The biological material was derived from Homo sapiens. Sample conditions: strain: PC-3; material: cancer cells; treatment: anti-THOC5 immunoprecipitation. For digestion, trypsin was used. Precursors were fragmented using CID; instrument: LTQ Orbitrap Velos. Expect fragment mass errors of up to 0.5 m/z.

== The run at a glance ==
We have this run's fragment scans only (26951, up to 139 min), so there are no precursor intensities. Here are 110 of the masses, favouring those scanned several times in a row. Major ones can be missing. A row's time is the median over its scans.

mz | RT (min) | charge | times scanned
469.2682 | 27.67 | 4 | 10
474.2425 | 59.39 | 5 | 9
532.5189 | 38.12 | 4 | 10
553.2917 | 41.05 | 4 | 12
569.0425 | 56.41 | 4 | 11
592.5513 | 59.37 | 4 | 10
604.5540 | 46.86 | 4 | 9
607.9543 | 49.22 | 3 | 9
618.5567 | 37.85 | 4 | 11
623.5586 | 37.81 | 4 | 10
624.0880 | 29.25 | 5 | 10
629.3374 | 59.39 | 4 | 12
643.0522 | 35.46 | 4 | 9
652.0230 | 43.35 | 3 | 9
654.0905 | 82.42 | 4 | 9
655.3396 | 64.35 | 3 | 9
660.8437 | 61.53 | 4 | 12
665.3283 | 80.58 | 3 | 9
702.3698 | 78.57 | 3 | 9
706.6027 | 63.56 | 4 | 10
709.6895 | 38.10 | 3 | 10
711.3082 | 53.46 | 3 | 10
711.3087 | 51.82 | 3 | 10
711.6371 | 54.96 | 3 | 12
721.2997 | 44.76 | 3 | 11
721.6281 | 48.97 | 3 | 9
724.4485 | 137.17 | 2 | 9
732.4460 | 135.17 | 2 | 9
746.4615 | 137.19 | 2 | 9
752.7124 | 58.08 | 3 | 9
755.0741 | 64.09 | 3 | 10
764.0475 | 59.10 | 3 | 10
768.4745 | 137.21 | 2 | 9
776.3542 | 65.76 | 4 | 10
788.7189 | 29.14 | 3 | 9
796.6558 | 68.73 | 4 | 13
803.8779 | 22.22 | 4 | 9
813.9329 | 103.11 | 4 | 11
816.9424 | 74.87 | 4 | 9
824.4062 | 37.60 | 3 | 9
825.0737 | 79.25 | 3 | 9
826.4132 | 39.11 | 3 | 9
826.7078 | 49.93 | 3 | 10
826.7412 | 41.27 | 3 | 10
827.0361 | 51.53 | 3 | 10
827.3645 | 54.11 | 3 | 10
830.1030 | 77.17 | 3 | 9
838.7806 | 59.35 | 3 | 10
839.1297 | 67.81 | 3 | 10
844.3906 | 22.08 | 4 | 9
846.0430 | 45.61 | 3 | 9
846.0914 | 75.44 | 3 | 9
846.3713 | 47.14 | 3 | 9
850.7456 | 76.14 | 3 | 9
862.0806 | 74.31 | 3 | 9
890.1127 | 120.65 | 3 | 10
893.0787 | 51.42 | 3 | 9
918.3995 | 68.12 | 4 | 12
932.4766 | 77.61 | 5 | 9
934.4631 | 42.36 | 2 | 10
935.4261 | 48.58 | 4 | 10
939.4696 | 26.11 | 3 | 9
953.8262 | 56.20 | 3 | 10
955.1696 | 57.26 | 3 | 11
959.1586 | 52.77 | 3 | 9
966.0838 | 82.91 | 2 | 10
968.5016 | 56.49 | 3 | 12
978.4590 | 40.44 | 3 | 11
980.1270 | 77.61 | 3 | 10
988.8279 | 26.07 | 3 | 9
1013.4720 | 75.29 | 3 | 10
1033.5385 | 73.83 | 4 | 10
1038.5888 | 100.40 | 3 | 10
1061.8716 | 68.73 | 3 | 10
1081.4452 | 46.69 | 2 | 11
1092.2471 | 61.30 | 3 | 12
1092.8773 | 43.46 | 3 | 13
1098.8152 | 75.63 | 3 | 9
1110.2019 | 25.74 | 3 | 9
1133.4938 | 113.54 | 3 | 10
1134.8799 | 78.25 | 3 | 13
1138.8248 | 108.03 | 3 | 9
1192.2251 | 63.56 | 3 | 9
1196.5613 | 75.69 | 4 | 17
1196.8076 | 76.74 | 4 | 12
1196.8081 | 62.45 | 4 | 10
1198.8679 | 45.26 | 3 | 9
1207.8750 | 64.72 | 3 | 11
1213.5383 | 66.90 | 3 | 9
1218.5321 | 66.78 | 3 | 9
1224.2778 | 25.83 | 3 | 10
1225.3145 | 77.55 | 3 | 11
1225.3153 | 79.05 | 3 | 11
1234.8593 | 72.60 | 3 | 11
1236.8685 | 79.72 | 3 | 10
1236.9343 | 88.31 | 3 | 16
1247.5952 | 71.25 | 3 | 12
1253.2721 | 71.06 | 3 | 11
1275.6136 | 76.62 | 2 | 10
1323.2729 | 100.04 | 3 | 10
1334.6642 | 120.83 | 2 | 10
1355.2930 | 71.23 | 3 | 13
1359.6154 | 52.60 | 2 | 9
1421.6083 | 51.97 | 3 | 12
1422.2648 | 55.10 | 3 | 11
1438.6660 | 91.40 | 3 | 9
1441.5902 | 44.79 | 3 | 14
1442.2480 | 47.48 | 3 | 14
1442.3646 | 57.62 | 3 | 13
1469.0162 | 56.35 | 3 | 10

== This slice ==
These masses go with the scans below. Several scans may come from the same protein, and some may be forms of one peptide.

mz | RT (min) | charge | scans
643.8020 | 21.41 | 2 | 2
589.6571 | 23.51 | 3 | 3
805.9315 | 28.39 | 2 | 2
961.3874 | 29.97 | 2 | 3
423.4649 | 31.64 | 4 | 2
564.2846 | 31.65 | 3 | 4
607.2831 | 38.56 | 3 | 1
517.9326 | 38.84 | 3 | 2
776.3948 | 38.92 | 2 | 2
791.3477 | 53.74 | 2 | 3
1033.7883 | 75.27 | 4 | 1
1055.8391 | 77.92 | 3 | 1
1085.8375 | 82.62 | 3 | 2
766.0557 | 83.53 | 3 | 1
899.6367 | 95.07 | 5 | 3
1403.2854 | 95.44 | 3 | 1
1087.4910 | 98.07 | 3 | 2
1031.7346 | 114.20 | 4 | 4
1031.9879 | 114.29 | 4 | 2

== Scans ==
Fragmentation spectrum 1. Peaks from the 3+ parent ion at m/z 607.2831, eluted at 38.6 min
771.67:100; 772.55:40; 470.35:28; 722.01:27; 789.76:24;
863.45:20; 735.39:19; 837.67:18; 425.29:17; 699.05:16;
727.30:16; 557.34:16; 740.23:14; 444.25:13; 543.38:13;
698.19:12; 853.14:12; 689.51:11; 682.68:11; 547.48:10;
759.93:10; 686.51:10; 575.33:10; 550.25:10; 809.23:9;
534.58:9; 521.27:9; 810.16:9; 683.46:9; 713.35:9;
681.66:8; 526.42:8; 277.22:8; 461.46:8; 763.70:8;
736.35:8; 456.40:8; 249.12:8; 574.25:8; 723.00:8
What it could be:
* RANQQETEQFYFMK (prob. 0.99)
Fragment annotation: 425.29 is y3, 470.35 is b4 or b8-18(2+), 543.38 is b9(2+), 547.48 is y8(2+), 689.51 is b11-18(2+), 727.30 is b6, 735.39 is y5, 736.35 is y5 13C, 771.67 is b12(2+), 837.67 is b13(2+), 863.45 is y6

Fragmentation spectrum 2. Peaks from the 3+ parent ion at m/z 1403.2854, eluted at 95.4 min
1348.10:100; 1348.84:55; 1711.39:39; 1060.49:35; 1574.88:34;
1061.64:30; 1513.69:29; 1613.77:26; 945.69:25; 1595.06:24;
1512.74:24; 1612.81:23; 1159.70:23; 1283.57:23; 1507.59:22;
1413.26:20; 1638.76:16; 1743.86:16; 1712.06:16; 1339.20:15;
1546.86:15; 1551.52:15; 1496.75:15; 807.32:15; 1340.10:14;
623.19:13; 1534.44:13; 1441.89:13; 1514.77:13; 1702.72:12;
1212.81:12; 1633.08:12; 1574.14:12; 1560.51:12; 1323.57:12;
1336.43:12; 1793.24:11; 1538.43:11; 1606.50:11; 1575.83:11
What it could be:
* MAYQEYPNSQNWPEDTN[+0.9840]FCFQPEQVVDPIQTDPFK via the M+1 peak (prob. 0.15)
* MAYQEYPNSQNWPEDTNFCFQPEQ[+0.9840]VVDPIQTDPFK via the M+1 peak (prob. 0.10)
* MAYQEYPN[+0.9840]SQNWPEDTNFCFQPEQVVDPIQTDPFK via the M+1 peak (prob. 0.10)
* MAYQEYPNSQN[+0.9840]WPEDTNFCFQPEQVVDPIQTDPFK via the M+1 peak (prob. 0.10)
Fragment annotation under the best match: 623.19 is b5, 807.32 is y14(2+), 945.69 is y8, 1060.49 is y9, 1061.64 is y9 13C, 1159.70 is y10, 1212.81 is b10, 1339.20 is y23-18(2+), 1348.10 is y23(2+), 1512.74 is b12, 1574.14 is b26(2+), 1612.81 is y14, 1613.77 is y14 13C, 1711.39 is y29(2+), 1793.24 is y30(2+)

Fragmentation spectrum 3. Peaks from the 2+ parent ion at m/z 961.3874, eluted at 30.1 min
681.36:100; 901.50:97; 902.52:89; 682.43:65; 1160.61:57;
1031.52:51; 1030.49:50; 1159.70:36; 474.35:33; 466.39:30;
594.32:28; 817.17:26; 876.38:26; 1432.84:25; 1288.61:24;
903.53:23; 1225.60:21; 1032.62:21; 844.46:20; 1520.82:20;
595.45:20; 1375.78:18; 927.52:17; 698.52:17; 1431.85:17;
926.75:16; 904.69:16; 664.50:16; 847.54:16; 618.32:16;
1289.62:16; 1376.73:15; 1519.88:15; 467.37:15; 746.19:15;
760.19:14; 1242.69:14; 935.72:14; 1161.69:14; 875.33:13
What it could be:
* WCNSGSQEEGYSQYQR (prob. 0.90)
Fragment annotation: 466.39 is y3, 594.32 is y4, 618.32 is b6-17, 681.36 is y5, 746.19 is b7-17, 760.19 is y13(2+), 817.17 is y14(2+), 844.46 is y6, 875.33 is b8-17, 901.50 is y7, 1030.49 is y8, 1159.70 is y9

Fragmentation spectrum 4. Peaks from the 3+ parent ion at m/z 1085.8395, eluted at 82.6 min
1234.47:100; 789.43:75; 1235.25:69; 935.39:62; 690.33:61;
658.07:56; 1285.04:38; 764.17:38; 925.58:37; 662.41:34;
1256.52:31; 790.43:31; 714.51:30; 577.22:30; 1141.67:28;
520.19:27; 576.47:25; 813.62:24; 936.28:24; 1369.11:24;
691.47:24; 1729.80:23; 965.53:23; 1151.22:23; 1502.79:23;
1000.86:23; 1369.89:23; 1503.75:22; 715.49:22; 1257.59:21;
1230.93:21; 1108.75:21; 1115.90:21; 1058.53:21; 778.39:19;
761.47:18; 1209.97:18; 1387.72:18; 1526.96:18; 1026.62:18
What it could be:
* HN(-nh3)GIDGLVPHQYIVVQDMDDTFSDTLSQK (prob. 0.70)
Fragment annotation: 520.19 is b5, 576.47 is y5, 577.22 is b6, 658.07 is b12(2+), 662.41 is a7, 690.33 is b7, 714.51 is b13(2+), 761.47 is y7-17 or a8, 764.17 is b14(2+), 778.39 is y7, 789.43 is b8, 790.43 is b8 13C, 813.62 is b15(2+), 925.58 is y8, 935.39 is b17(2+), 965.53 is b26(3+), 1000.86 is b18(2+), 1026.62 is y9, 1115.90 is b20(2+), 1141.67 is y10, 1234.47 is y21(2+), 1256.52 is y11, 1257.59 is y11 13C, 1369.11 is y24(2+), 1387.72 is y12, 1502.79 is y13, 1503.75 is y13 13C, 1526.96 is b14, 1729.80 is y15

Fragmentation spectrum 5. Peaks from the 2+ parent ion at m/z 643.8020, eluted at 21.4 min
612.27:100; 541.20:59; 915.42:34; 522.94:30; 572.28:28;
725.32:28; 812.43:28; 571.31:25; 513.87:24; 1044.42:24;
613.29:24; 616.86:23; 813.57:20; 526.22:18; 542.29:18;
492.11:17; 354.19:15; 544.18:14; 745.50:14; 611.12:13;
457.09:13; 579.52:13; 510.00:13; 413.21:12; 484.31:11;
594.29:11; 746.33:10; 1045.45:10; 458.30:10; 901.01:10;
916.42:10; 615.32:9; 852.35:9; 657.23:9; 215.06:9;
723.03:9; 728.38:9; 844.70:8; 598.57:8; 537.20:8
What it could be:
* EIECSIAGAHEK (prob. 0.90)
Fragment annotation: 215.06 is a2, 354.19 is b3-18, 413.21 is y3, 457.09 is b4-18, 484.31 is y4, 522.94 is y10(2+), 541.20 is y5, 542.29 is y5 13C, 544.18 is b5-18, 579.52 is y11(2+), 594.29 is y6-18, 612.27 is y6, 613.29 is y6 13C, 657.23 is b6-18, 725.32 is y7, 728.38 is b7-18, 812.43 is y8, 915.42 is y9, 916.42 is y9 13C, 1044.42 is y10, 1045.45 is y10 13C

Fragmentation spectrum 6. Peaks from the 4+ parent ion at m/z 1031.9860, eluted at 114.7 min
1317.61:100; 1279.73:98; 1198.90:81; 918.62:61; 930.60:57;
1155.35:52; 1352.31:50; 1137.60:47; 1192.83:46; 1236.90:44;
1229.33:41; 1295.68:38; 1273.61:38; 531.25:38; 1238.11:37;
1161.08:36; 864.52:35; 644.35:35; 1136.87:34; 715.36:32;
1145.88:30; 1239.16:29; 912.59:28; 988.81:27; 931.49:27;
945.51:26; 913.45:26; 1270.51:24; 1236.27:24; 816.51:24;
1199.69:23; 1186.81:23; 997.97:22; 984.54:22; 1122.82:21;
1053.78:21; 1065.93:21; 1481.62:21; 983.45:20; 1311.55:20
What it could be:
* STSSGQYTGFNDHKPLDPETIAQDIEETMNTALNELR via the M+2 peak (prob. 0.90)
Fragment annotation: 531.25 is y4, 644.35 is y5, 715.36 is y6, 816.51 is y7, 912.59 is y8-18, 918.62 is b17(2+), 930.60 is y8, 931.49 is y8 13C, 1136.87 is b31(3+), 1192.83 is y31(3+), 1236.27 is b34(3+), 1295.68 is b24(2+), 1352.31 is b25(2+), 1481.62 is b27(2+)

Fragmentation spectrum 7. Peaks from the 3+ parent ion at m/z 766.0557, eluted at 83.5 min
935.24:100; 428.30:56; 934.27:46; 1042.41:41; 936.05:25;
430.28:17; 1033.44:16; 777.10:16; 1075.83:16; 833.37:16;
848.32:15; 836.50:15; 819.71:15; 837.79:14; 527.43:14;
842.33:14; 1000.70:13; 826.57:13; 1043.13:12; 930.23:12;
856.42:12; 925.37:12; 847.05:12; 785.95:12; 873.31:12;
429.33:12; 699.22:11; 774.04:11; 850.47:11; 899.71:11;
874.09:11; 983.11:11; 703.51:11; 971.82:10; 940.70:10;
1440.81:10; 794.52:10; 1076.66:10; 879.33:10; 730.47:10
What it could be:
* NVCLPPEMEVALTEDQVPALK (prob. 0.90)
Fragment annotation: 428.30 is y4, 429.33 is y4 13C, 430.28 is b4, 527.43 is y5, 856.42 is a8, 934.27 is y17(2+), 935.24 is b17(2+), 1000.70 is y9, 1042.41 is y19(2+), 1075.83 is b20(2+)

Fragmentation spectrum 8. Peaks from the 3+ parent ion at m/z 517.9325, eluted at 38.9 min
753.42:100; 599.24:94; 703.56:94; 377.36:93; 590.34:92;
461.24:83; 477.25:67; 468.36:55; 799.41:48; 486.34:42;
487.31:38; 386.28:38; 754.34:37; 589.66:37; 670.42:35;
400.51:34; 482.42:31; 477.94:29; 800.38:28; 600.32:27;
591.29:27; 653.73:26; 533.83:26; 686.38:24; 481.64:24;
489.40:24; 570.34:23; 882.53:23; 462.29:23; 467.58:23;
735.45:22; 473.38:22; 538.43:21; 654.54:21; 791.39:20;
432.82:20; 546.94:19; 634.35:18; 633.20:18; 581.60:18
What it could be:
* DKEIIAEYESQVK (prob. 0.95)
Fragment annotation: 377.36 is y6(2+), 400.51 is b7(2+), 461.24 is y4, 462.29 is y4 13C, 477.25 is y8(2+), 481.64 is b8(2+), 486.34 is b4, 533.83 is y9(2+), 590.34 is y5, 591.29 is y5 13C, 599.24 is b5, 600.32 is b5 13C, 653.73 is b11(2+), 670.42 is b6, 703.56 is b12(2+), 753.42 is y6, 754.34 is y6 13C, 799.41 is b7, 800.38 is b7 13C, 882.53 is y7

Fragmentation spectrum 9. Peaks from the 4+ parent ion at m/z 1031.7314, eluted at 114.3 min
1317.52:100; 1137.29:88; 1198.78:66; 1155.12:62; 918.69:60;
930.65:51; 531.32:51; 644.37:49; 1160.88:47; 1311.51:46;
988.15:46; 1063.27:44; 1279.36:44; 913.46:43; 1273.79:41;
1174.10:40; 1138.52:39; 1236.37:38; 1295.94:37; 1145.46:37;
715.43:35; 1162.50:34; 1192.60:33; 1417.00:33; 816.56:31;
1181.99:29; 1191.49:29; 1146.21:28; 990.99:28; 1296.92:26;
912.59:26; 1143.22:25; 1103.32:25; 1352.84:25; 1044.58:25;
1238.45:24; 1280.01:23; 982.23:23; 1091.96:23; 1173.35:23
What it could be:
* STSSGQYTGFNDHKPLDPETIAQDIEETMNTALNELR via the M+1 peak (prob. 0.85)
Fragment annotation: 531.32 is y4, 644.37 is y5, 715.43 is y6, 816.56 is y7, 912.59 is y8-18, 918.69 is b17(2+), 930.65 is y8, 988.15 is b27(3+), 1044.58 is y9-17, 1103.32 is b30(3+), 1160.88 is b32(3+), 1162.50 is y10, 1174.10 is b22(2+), 1236.37 is b34(3+), 1238.45 is b23(2+), 1279.36 is b35(3+), 1295.94 is b24(2+), 1417.00 is b26(2+)

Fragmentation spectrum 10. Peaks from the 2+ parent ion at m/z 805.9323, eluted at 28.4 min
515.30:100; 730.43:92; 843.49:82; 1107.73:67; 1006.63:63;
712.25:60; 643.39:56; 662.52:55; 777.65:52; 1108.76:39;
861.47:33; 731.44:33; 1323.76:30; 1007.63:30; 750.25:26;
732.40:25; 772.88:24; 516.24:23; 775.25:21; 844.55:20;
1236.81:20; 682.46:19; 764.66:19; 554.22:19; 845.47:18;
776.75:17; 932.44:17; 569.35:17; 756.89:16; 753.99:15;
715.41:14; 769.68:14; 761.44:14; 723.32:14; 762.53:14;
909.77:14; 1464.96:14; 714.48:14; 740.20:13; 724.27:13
What it could be:
* STVSETYLSKPSIAK (prob. 0.99)
Fragment annotation: 515.30 is y5, 516.24 is y5 13C, 643.39 is y6, 662.52 is y12(2+), 712.25 is y13(2+), 730.43 is y7, 731.44 is y7 13C, 750.25 is b7-18, 843.49 is y8, 844.55 is y8 13C, 1006.63 is y9, 1007.63 is y9 13C, 1107.73 is y10, 1108.76 is y10 13C, 1236.81 is y11, 1323.76 is y12

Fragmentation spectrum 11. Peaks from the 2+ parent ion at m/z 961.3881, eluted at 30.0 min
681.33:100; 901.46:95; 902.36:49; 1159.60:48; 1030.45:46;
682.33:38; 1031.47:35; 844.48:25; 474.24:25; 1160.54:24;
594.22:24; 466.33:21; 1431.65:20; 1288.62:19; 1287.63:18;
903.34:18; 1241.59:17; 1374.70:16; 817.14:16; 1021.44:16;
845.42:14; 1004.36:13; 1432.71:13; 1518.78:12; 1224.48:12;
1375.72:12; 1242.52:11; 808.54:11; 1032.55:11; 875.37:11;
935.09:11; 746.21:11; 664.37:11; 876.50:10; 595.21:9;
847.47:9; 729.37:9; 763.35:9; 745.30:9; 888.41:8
The same precursor as scan 3 and at about the same time. Recurring here: scan 3's y3, y4, y5, y6, y7, y8, y9 and y14(2+).
What it could be:
* WCNSGSQEEGYSQYQR (prob. 0.90)
Fragment annotation: 466.33 is y3, 474.24 is b4-17, 594.22 is y4, 595.21 is y4 13C, 664.37 is y5-17, 681.33 is y5, 682.33 is y5 13C, 745.30 is b7-18, 746.21 is b7-17, 763.35 is b7, 817.14 is y14(2+), 844.48 is y6, 845.42 is y6 13C, 875.37 is b8-17, 901.46 is y7, 902.36 is y7 13C, 1004.36 is b9-17, 1021.44 is b9, 1030.45 is y8, 1031.47 is y8 13C, 1159.60 is y9, 1160.54 is y9 13C, 1224.48 is b11-17, 1241.59 is b11, 1242.52 is b11 13C, 1287.63 is y10, 1374.70 is y11, 1375.72 is y11 13C, 1431.65 is y12, 1432.71 is y12 13C, 1518.78 is y13

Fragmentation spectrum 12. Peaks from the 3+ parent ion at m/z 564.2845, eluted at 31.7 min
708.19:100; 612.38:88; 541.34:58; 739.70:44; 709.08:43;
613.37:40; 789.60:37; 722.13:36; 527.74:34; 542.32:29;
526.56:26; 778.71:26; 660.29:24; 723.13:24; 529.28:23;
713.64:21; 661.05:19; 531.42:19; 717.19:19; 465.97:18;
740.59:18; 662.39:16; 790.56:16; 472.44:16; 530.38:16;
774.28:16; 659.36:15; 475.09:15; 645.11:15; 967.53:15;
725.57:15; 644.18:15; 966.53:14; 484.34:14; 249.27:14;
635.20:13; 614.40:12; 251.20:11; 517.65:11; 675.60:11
Against scan 5, this peptide measures about 404.24 Da heavier. Shared peaks include scan 5's y4, y5, y6 and y7.
What it could be:
* IYKEIECSIAGAHEK (prob. 0.90)
Fragment annotation: 249.27 is a2, 484.34 is y4, 531.42 is b9-18(2+), 541.34 is y5, 612.38 is y6, 613.37 is y6 13C, 644.18 is y12(2+), 708.19 is y13(2+) or b13(2+), 725.57 is y7, 789.60 is y14(2+), 966.53 is b8

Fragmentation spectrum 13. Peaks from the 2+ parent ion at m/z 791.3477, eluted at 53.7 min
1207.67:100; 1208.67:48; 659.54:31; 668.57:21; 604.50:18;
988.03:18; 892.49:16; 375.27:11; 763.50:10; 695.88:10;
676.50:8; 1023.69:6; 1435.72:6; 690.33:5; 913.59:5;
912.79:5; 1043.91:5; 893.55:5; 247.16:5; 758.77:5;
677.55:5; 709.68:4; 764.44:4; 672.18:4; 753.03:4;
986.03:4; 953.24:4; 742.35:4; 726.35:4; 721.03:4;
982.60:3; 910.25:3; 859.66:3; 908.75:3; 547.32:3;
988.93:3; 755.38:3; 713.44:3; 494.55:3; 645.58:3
What it could be:
* DMQPSMESDMALVK (prob. 0.99)
Fragment annotation: 247.16 is b2, 375.27 is b3, 604.50 is y11(2+), 659.54 is y12-18(2+), 668.57 is y12(2+), 676.50 is y6, 690.33 is b6, 763.50 is y7, 764.44 is y7 13C, 892.49 is y8, 893.55 is y8 13C, 1023.69 is y9, 1207.67 is y11, 1208.67 is y11 13C, 1435.72 is b13

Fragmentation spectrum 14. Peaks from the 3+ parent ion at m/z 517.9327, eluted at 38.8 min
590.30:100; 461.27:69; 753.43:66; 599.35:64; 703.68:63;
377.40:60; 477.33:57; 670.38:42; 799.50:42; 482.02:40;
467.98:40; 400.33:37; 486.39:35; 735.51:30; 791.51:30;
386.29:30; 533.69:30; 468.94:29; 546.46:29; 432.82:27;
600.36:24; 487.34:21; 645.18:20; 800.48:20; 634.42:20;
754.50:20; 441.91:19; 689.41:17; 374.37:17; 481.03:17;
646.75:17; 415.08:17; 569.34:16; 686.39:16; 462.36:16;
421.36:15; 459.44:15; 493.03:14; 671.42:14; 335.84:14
Same precursor as scan 8 and at about the same time. The peaks in common include scan 8's b8(2+), b12(2+), y4, y5, y6, y6(2+), y8(2+) and y9(2+).
What it could be:
* DKEIIAEYESQVK (prob. 0.98)
Fragment annotation: 335.84 is b6(2+), 374.37 is y3, 377.40 is y6(2+), 400.33 is b7(2+), 441.91 is y7(2+), 461.27 is y4, 462.36 is y4 13C, 477.33 is y8(2+), 482.02 is b8(2+), 486.39 is b4, 533.69 is y9(2+), 546.46 is b9(2+), 590.30 is y5, 599.35 is b5, 600.36 is b5 13C, 670.38 is b6, 671.42 is b6 13C, 703.68 is b12(2+), 753.43 is y6, 754.50 is y6 13C, 799.50 is b7, 800.48 is b7 13C

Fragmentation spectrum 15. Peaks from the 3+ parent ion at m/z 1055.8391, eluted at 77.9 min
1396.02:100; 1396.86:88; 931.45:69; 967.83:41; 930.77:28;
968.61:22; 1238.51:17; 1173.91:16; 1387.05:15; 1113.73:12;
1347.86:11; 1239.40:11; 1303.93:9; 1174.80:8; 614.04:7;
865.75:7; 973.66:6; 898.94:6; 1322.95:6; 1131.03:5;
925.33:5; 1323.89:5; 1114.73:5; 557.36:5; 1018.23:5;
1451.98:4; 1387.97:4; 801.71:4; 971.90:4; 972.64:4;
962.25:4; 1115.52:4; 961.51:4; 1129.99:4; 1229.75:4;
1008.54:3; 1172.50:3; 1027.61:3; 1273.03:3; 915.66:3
What it could be:
* DMQPSMESDMALVKDMELPTEKEVALVK via the M+1 peak (prob. 0.70)
* DMQ(deam)PSMESDMALVKDMELPTEKEVALVK (prob. 0.05)
Deamidation and a 13C precursor both add about 1 Da.
Fragment annotation under the best match: 557.36 is y10(2+), 614.04 is y11(2+), 801.71 is y14(2+), 865.75 is y15(2+), 915.66 is y8, 930.77 is y25(3+) or b25-17(3+), 1113.73 is y10, 1114.73 is y10 13C, 1129.99 is y20(2+), 1173.91 is y21(2+), 1238.51 is y22(2+), 1303.93 is y23(2+), 1387.05 is y25-18(2+) or y25-17(2+), 1396.02 is y25(2+)

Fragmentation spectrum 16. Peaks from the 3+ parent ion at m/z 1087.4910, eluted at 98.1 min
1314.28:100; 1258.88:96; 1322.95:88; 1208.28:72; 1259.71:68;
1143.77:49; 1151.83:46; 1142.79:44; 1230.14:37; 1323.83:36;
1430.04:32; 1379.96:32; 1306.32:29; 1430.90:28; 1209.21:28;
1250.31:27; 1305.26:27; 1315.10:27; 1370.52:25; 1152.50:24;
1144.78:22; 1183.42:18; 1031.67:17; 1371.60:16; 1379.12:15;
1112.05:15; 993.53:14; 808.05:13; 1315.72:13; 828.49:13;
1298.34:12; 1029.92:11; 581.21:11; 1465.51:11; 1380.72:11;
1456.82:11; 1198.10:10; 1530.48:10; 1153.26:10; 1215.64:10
What it could be:
* TTEATLQTIQDMVTIEDYDVSECFQHSR (prob. 0.90)
Fragment annotation: 808.05 is y13(2+), 828.49 is b8-18, 993.53 is y8, 1029.92 is y17(2+), 1151.83 is y19(2+), 1208.28 is y20(2+), 1258.88 is y21(2+), 1315.72 is b12-18, 1322.95 is y22(2+), 1370.52 is y11, 1371.60 is y11 13C, 1379.12 is y23(2+), 1430.04 is y24(2+), 1465.51 is y25(2+)

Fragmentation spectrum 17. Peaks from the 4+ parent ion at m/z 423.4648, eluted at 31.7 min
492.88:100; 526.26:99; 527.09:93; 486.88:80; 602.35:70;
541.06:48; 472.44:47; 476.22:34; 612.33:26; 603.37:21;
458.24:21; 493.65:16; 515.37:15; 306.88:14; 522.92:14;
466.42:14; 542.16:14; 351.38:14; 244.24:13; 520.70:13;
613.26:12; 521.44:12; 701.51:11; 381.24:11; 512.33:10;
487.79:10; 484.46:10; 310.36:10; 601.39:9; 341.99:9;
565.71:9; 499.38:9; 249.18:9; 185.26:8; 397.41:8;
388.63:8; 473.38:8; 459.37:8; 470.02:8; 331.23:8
What it could be:
* IYKEIECSIAGAHEK (prob. 0.90)
Fragment annotation: 249.18 is a2, 306.88 is y6(2+), 458.24 is y9(2+), 472.44 is y13(3+), 522.92 is y10(2+), 612.33 is y6, 613.26 is y6 13C

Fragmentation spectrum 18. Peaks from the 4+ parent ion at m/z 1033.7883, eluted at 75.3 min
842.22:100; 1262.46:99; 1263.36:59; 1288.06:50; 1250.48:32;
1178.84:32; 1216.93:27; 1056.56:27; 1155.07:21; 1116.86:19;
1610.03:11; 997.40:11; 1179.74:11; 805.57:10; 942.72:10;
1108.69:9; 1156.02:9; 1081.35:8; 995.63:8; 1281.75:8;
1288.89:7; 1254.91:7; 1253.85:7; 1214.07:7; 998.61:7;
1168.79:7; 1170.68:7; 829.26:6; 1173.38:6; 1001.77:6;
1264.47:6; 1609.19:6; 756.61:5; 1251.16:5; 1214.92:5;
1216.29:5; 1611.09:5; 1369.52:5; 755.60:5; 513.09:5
What it could be:
* DGVLTLANNVTPAKDVPPLSETEATPVPIKDMEIAQTQK via the M+1 peak (prob. 0.60)
* DGVLTLANNVTPAKDVPPLSETEATPVPIKDMEIAQ(deam)TQK (prob. 0.10)
* DGVLTLANNVTPAKDVPPLSETEATPVPIKDMEIAQTQ(deam)K (prob. 0.10)
Fragment annotation under the best match: 755.60 is b15(2+), 842.22 is y23(3+), 997.40 is b10, 1108.69 is y20(2+), 1116.86 is y31(3+) or b22(2+), 1155.07 is y32(3+), 1216.29 is y34(3+), 1216.93 is b24(2+), 1262.46 is y23(2+), 1369.52 is y25(2+)

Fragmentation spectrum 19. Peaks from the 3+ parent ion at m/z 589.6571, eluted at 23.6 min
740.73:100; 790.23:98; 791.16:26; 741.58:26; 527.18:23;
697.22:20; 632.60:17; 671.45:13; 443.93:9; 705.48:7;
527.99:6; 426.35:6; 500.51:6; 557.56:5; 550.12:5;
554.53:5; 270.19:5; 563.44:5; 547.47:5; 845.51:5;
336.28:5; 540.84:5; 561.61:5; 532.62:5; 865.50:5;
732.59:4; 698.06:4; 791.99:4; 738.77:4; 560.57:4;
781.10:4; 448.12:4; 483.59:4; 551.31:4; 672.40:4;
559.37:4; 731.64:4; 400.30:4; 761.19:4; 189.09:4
Compared with scan 10, the neutral mass is about 156.10 Da heavier. Moved by the same mass, divided by the ion's charge: scan 10's y5 to 671.45 (y6 here), y12(2+) to 740.73 (y13(2+) here), y13(2+) to 790.23 (y14(2+) here).
What it could be:
* STVSETYLSKPSIAKR (prob. 0.99)
Fragment annotation: 189.09 is b2, 270.19 is b3-18, 443.93 is y8(2+), 500.51 is y9(2+), 527.18 is y14(3+), 632.60 is y11(2+), 671.45 is y6, 672.40 is y6 13C, 697.22 is y12(2+) or b13(2+), 740.73 is y13(2+), 790.23 is y14(2+)

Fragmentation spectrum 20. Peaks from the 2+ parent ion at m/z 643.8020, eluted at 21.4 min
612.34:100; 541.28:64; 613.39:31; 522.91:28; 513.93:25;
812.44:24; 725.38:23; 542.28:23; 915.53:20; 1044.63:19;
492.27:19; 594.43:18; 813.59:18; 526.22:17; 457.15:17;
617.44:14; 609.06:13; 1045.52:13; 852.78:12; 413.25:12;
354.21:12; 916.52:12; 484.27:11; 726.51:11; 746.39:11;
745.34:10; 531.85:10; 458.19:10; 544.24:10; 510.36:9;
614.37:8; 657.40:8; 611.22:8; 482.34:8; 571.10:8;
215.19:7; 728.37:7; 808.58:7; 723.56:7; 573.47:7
Same precursor as scan 5 and at about the same time. Shared peaks include that scan's y4, y5, y6, y7, y8, y9, y10 and y10(2+).
What it could be:
* EIECSIAGAHEK (prob. 0.90)
Fragment annotation: 215.19 is a2, 354.21 is b3-18, 413.25 is y3, 457.15 is b4-18, 484.27 is y4, 513.93 is y10-18(2+), 522.91 is y10(2+), 541.28 is y5, 542.28 is y5 13C, 544.24 is b5-18, 612.34 is y6, 613.39 is y6 13C, 657.40 is b6-18, 725.38 is y7, 726.51 is y7 13C, 728.37 is b7-18, 746.39 is b7, 812.44 is y8, 915.53 is y9, 916.52 is y9 13C, 1044.63 is y10, 1045.52 is y10 13C

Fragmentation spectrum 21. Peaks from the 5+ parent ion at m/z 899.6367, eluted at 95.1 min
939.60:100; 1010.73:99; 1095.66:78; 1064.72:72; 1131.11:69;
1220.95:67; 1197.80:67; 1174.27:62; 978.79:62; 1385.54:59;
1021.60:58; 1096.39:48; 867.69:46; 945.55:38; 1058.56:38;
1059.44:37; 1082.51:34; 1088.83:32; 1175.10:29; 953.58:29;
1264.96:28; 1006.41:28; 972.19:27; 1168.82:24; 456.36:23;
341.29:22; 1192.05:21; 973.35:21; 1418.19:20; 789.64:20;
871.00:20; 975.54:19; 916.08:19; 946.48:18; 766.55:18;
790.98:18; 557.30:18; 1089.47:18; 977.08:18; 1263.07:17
What it could be:
* QFHVLLSTIHELQQTLENDEKLSEVEEAQEASMETDPKP via the M+1 peak (prob. 0.55)
Fragment annotation: 341.29 is y3, 456.36 is y4, 557.30 is y5, 975.54 is y9, 1021.60 is b9-18 or b26(3+)

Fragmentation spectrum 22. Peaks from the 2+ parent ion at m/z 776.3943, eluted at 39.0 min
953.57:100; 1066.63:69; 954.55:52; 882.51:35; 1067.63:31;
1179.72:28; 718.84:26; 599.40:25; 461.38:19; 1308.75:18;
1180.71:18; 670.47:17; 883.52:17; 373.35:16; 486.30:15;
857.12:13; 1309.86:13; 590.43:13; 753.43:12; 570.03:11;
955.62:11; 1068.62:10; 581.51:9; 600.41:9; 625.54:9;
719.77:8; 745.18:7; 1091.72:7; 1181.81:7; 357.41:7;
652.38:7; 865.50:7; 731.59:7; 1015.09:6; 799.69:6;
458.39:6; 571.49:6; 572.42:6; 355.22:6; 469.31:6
The same neutral mass as scan 8, at another charge and at about the same time. Shared peaks include that scan's b4, b5, b6, b7, y4, y5, y6 and y7.
What it could be:
* DKEIIAEYESQVK (prob. 0.98)
Fragment annotation: 355.22 is b3-18, 357.41 is y3-17, 373.35 is b3, 458.39 is a4, 461.38 is y4, 469.31 is b4-17, 486.30 is b4, 571.49 is a5, 581.51 is b5-18 or y10-18(2+), 590.43 is y5, 599.40 is b5, 600.41 is b5 13C, 652.38 is b6-18, 670.47 is b6, 718.84 is y12(2+), 753.43 is y6, 799.69 is b7, 865.50 is y7-17, 882.51 is y7, 883.52 is y7 13C, 953.57 is y8, 954.55 is y8 13C, 1066.63 is y9, 1067.63 is y9 13C, 1091.72 is b9, 1179.72 is y10, 1180.71 is y10 13C, 1308.75 is y11, 1309.86 is y11 13C

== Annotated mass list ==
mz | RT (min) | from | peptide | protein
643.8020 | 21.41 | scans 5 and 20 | EIECSIAGAHEK | THOC7
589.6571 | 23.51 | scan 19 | STVSETYLSKPSIAKR | SRGAP1
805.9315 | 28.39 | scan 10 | STVSETYLSKPSIAK | SRGAP1
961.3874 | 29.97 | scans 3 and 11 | WCNSGSQEEGYSQYQR | THOC7
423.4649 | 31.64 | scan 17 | IYKEIECSIAGAHEK | THOC7
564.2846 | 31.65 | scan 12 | IYKEIECSIAGAHEK | THOC7
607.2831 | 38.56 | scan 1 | RANQQETEQFYFMK | SRGAP1
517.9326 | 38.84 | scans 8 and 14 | DKEIIAEYESQVK | SRGAP1
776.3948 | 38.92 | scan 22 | DKEIIAEYESQVK | SRGAP1
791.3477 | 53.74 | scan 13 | DMQPSMESDMALVK | MAP4
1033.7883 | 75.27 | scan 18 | DGVLTLANNVTPAKDVPPLSETEATPVPIKDMEIAQTQK via the M+1 peak (uncertain) | MAP4, if the peptide is right
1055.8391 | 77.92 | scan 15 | DMQPSMESDMALVKDMELPTEKEVALVK via the M+1 peak (uncertain) | MAP4, if the peptide is right
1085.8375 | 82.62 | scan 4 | HN(-nh3)GIDGLVPHQYIVVQDMDDTFSDTLSQK (uncertain) | SRGAP1, if the peptide is right
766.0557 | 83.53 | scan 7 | NVCLPPEMEVALTEDQVPALK | MAP4
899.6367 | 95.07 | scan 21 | QFHVLLSTIHELQQTLENDEKLSEVEEAQEASMETDPKP via the M+1 peak (uncertain) | THOC7, if the peptide is right
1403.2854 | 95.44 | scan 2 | MAYQEYPNSQNWPEDTN[+0.9840]FCFQPEQVVDPIQTDPFK via the M+1 peak (only a guess) | MAP4, if the peptide is right
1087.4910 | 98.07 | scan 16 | TTEATLQTIQDMVTIEDYDVSECFQHSR | SRGAP1
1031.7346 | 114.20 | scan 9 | STSSGQYTGFNDHKPLDPETIAQDIEETMNTALNELR via the M+1 peak | SRGAP1
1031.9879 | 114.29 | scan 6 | STSSGQYTGFNDHKPLDPETIAQDIEETMNTALNELR via the M+2 peak | SRGAP1

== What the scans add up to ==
- Scans 1, 6, 8, 9, 10, 14, 16, 19 and 22: 6 peptides of SLIT-ROBO Rho GTPase-activating protein 1 (SRGAP1, Q7Z6B7). These scans cover residues 10-22, 379-406, 413-442 and 938-974 of its 1085 residues. Scan 4 may belong here too.
- Scans 3, 5, 11, 12, 17 and 20: 3 peptides of THO complex subunit 7 (THOC7, Q6I9Y2). These scans cover residues 37-52 and 84-98 of its 204 residues. Scan 21 may belong here too.
- Scans 7 and 13: 2 peptides of Microtubule-associated protein 4 (MAP4, P27816). These scans cover residues 291-304 and 533-553 of its 1152 residues. Scans 2, 15 and 18 may belong here too.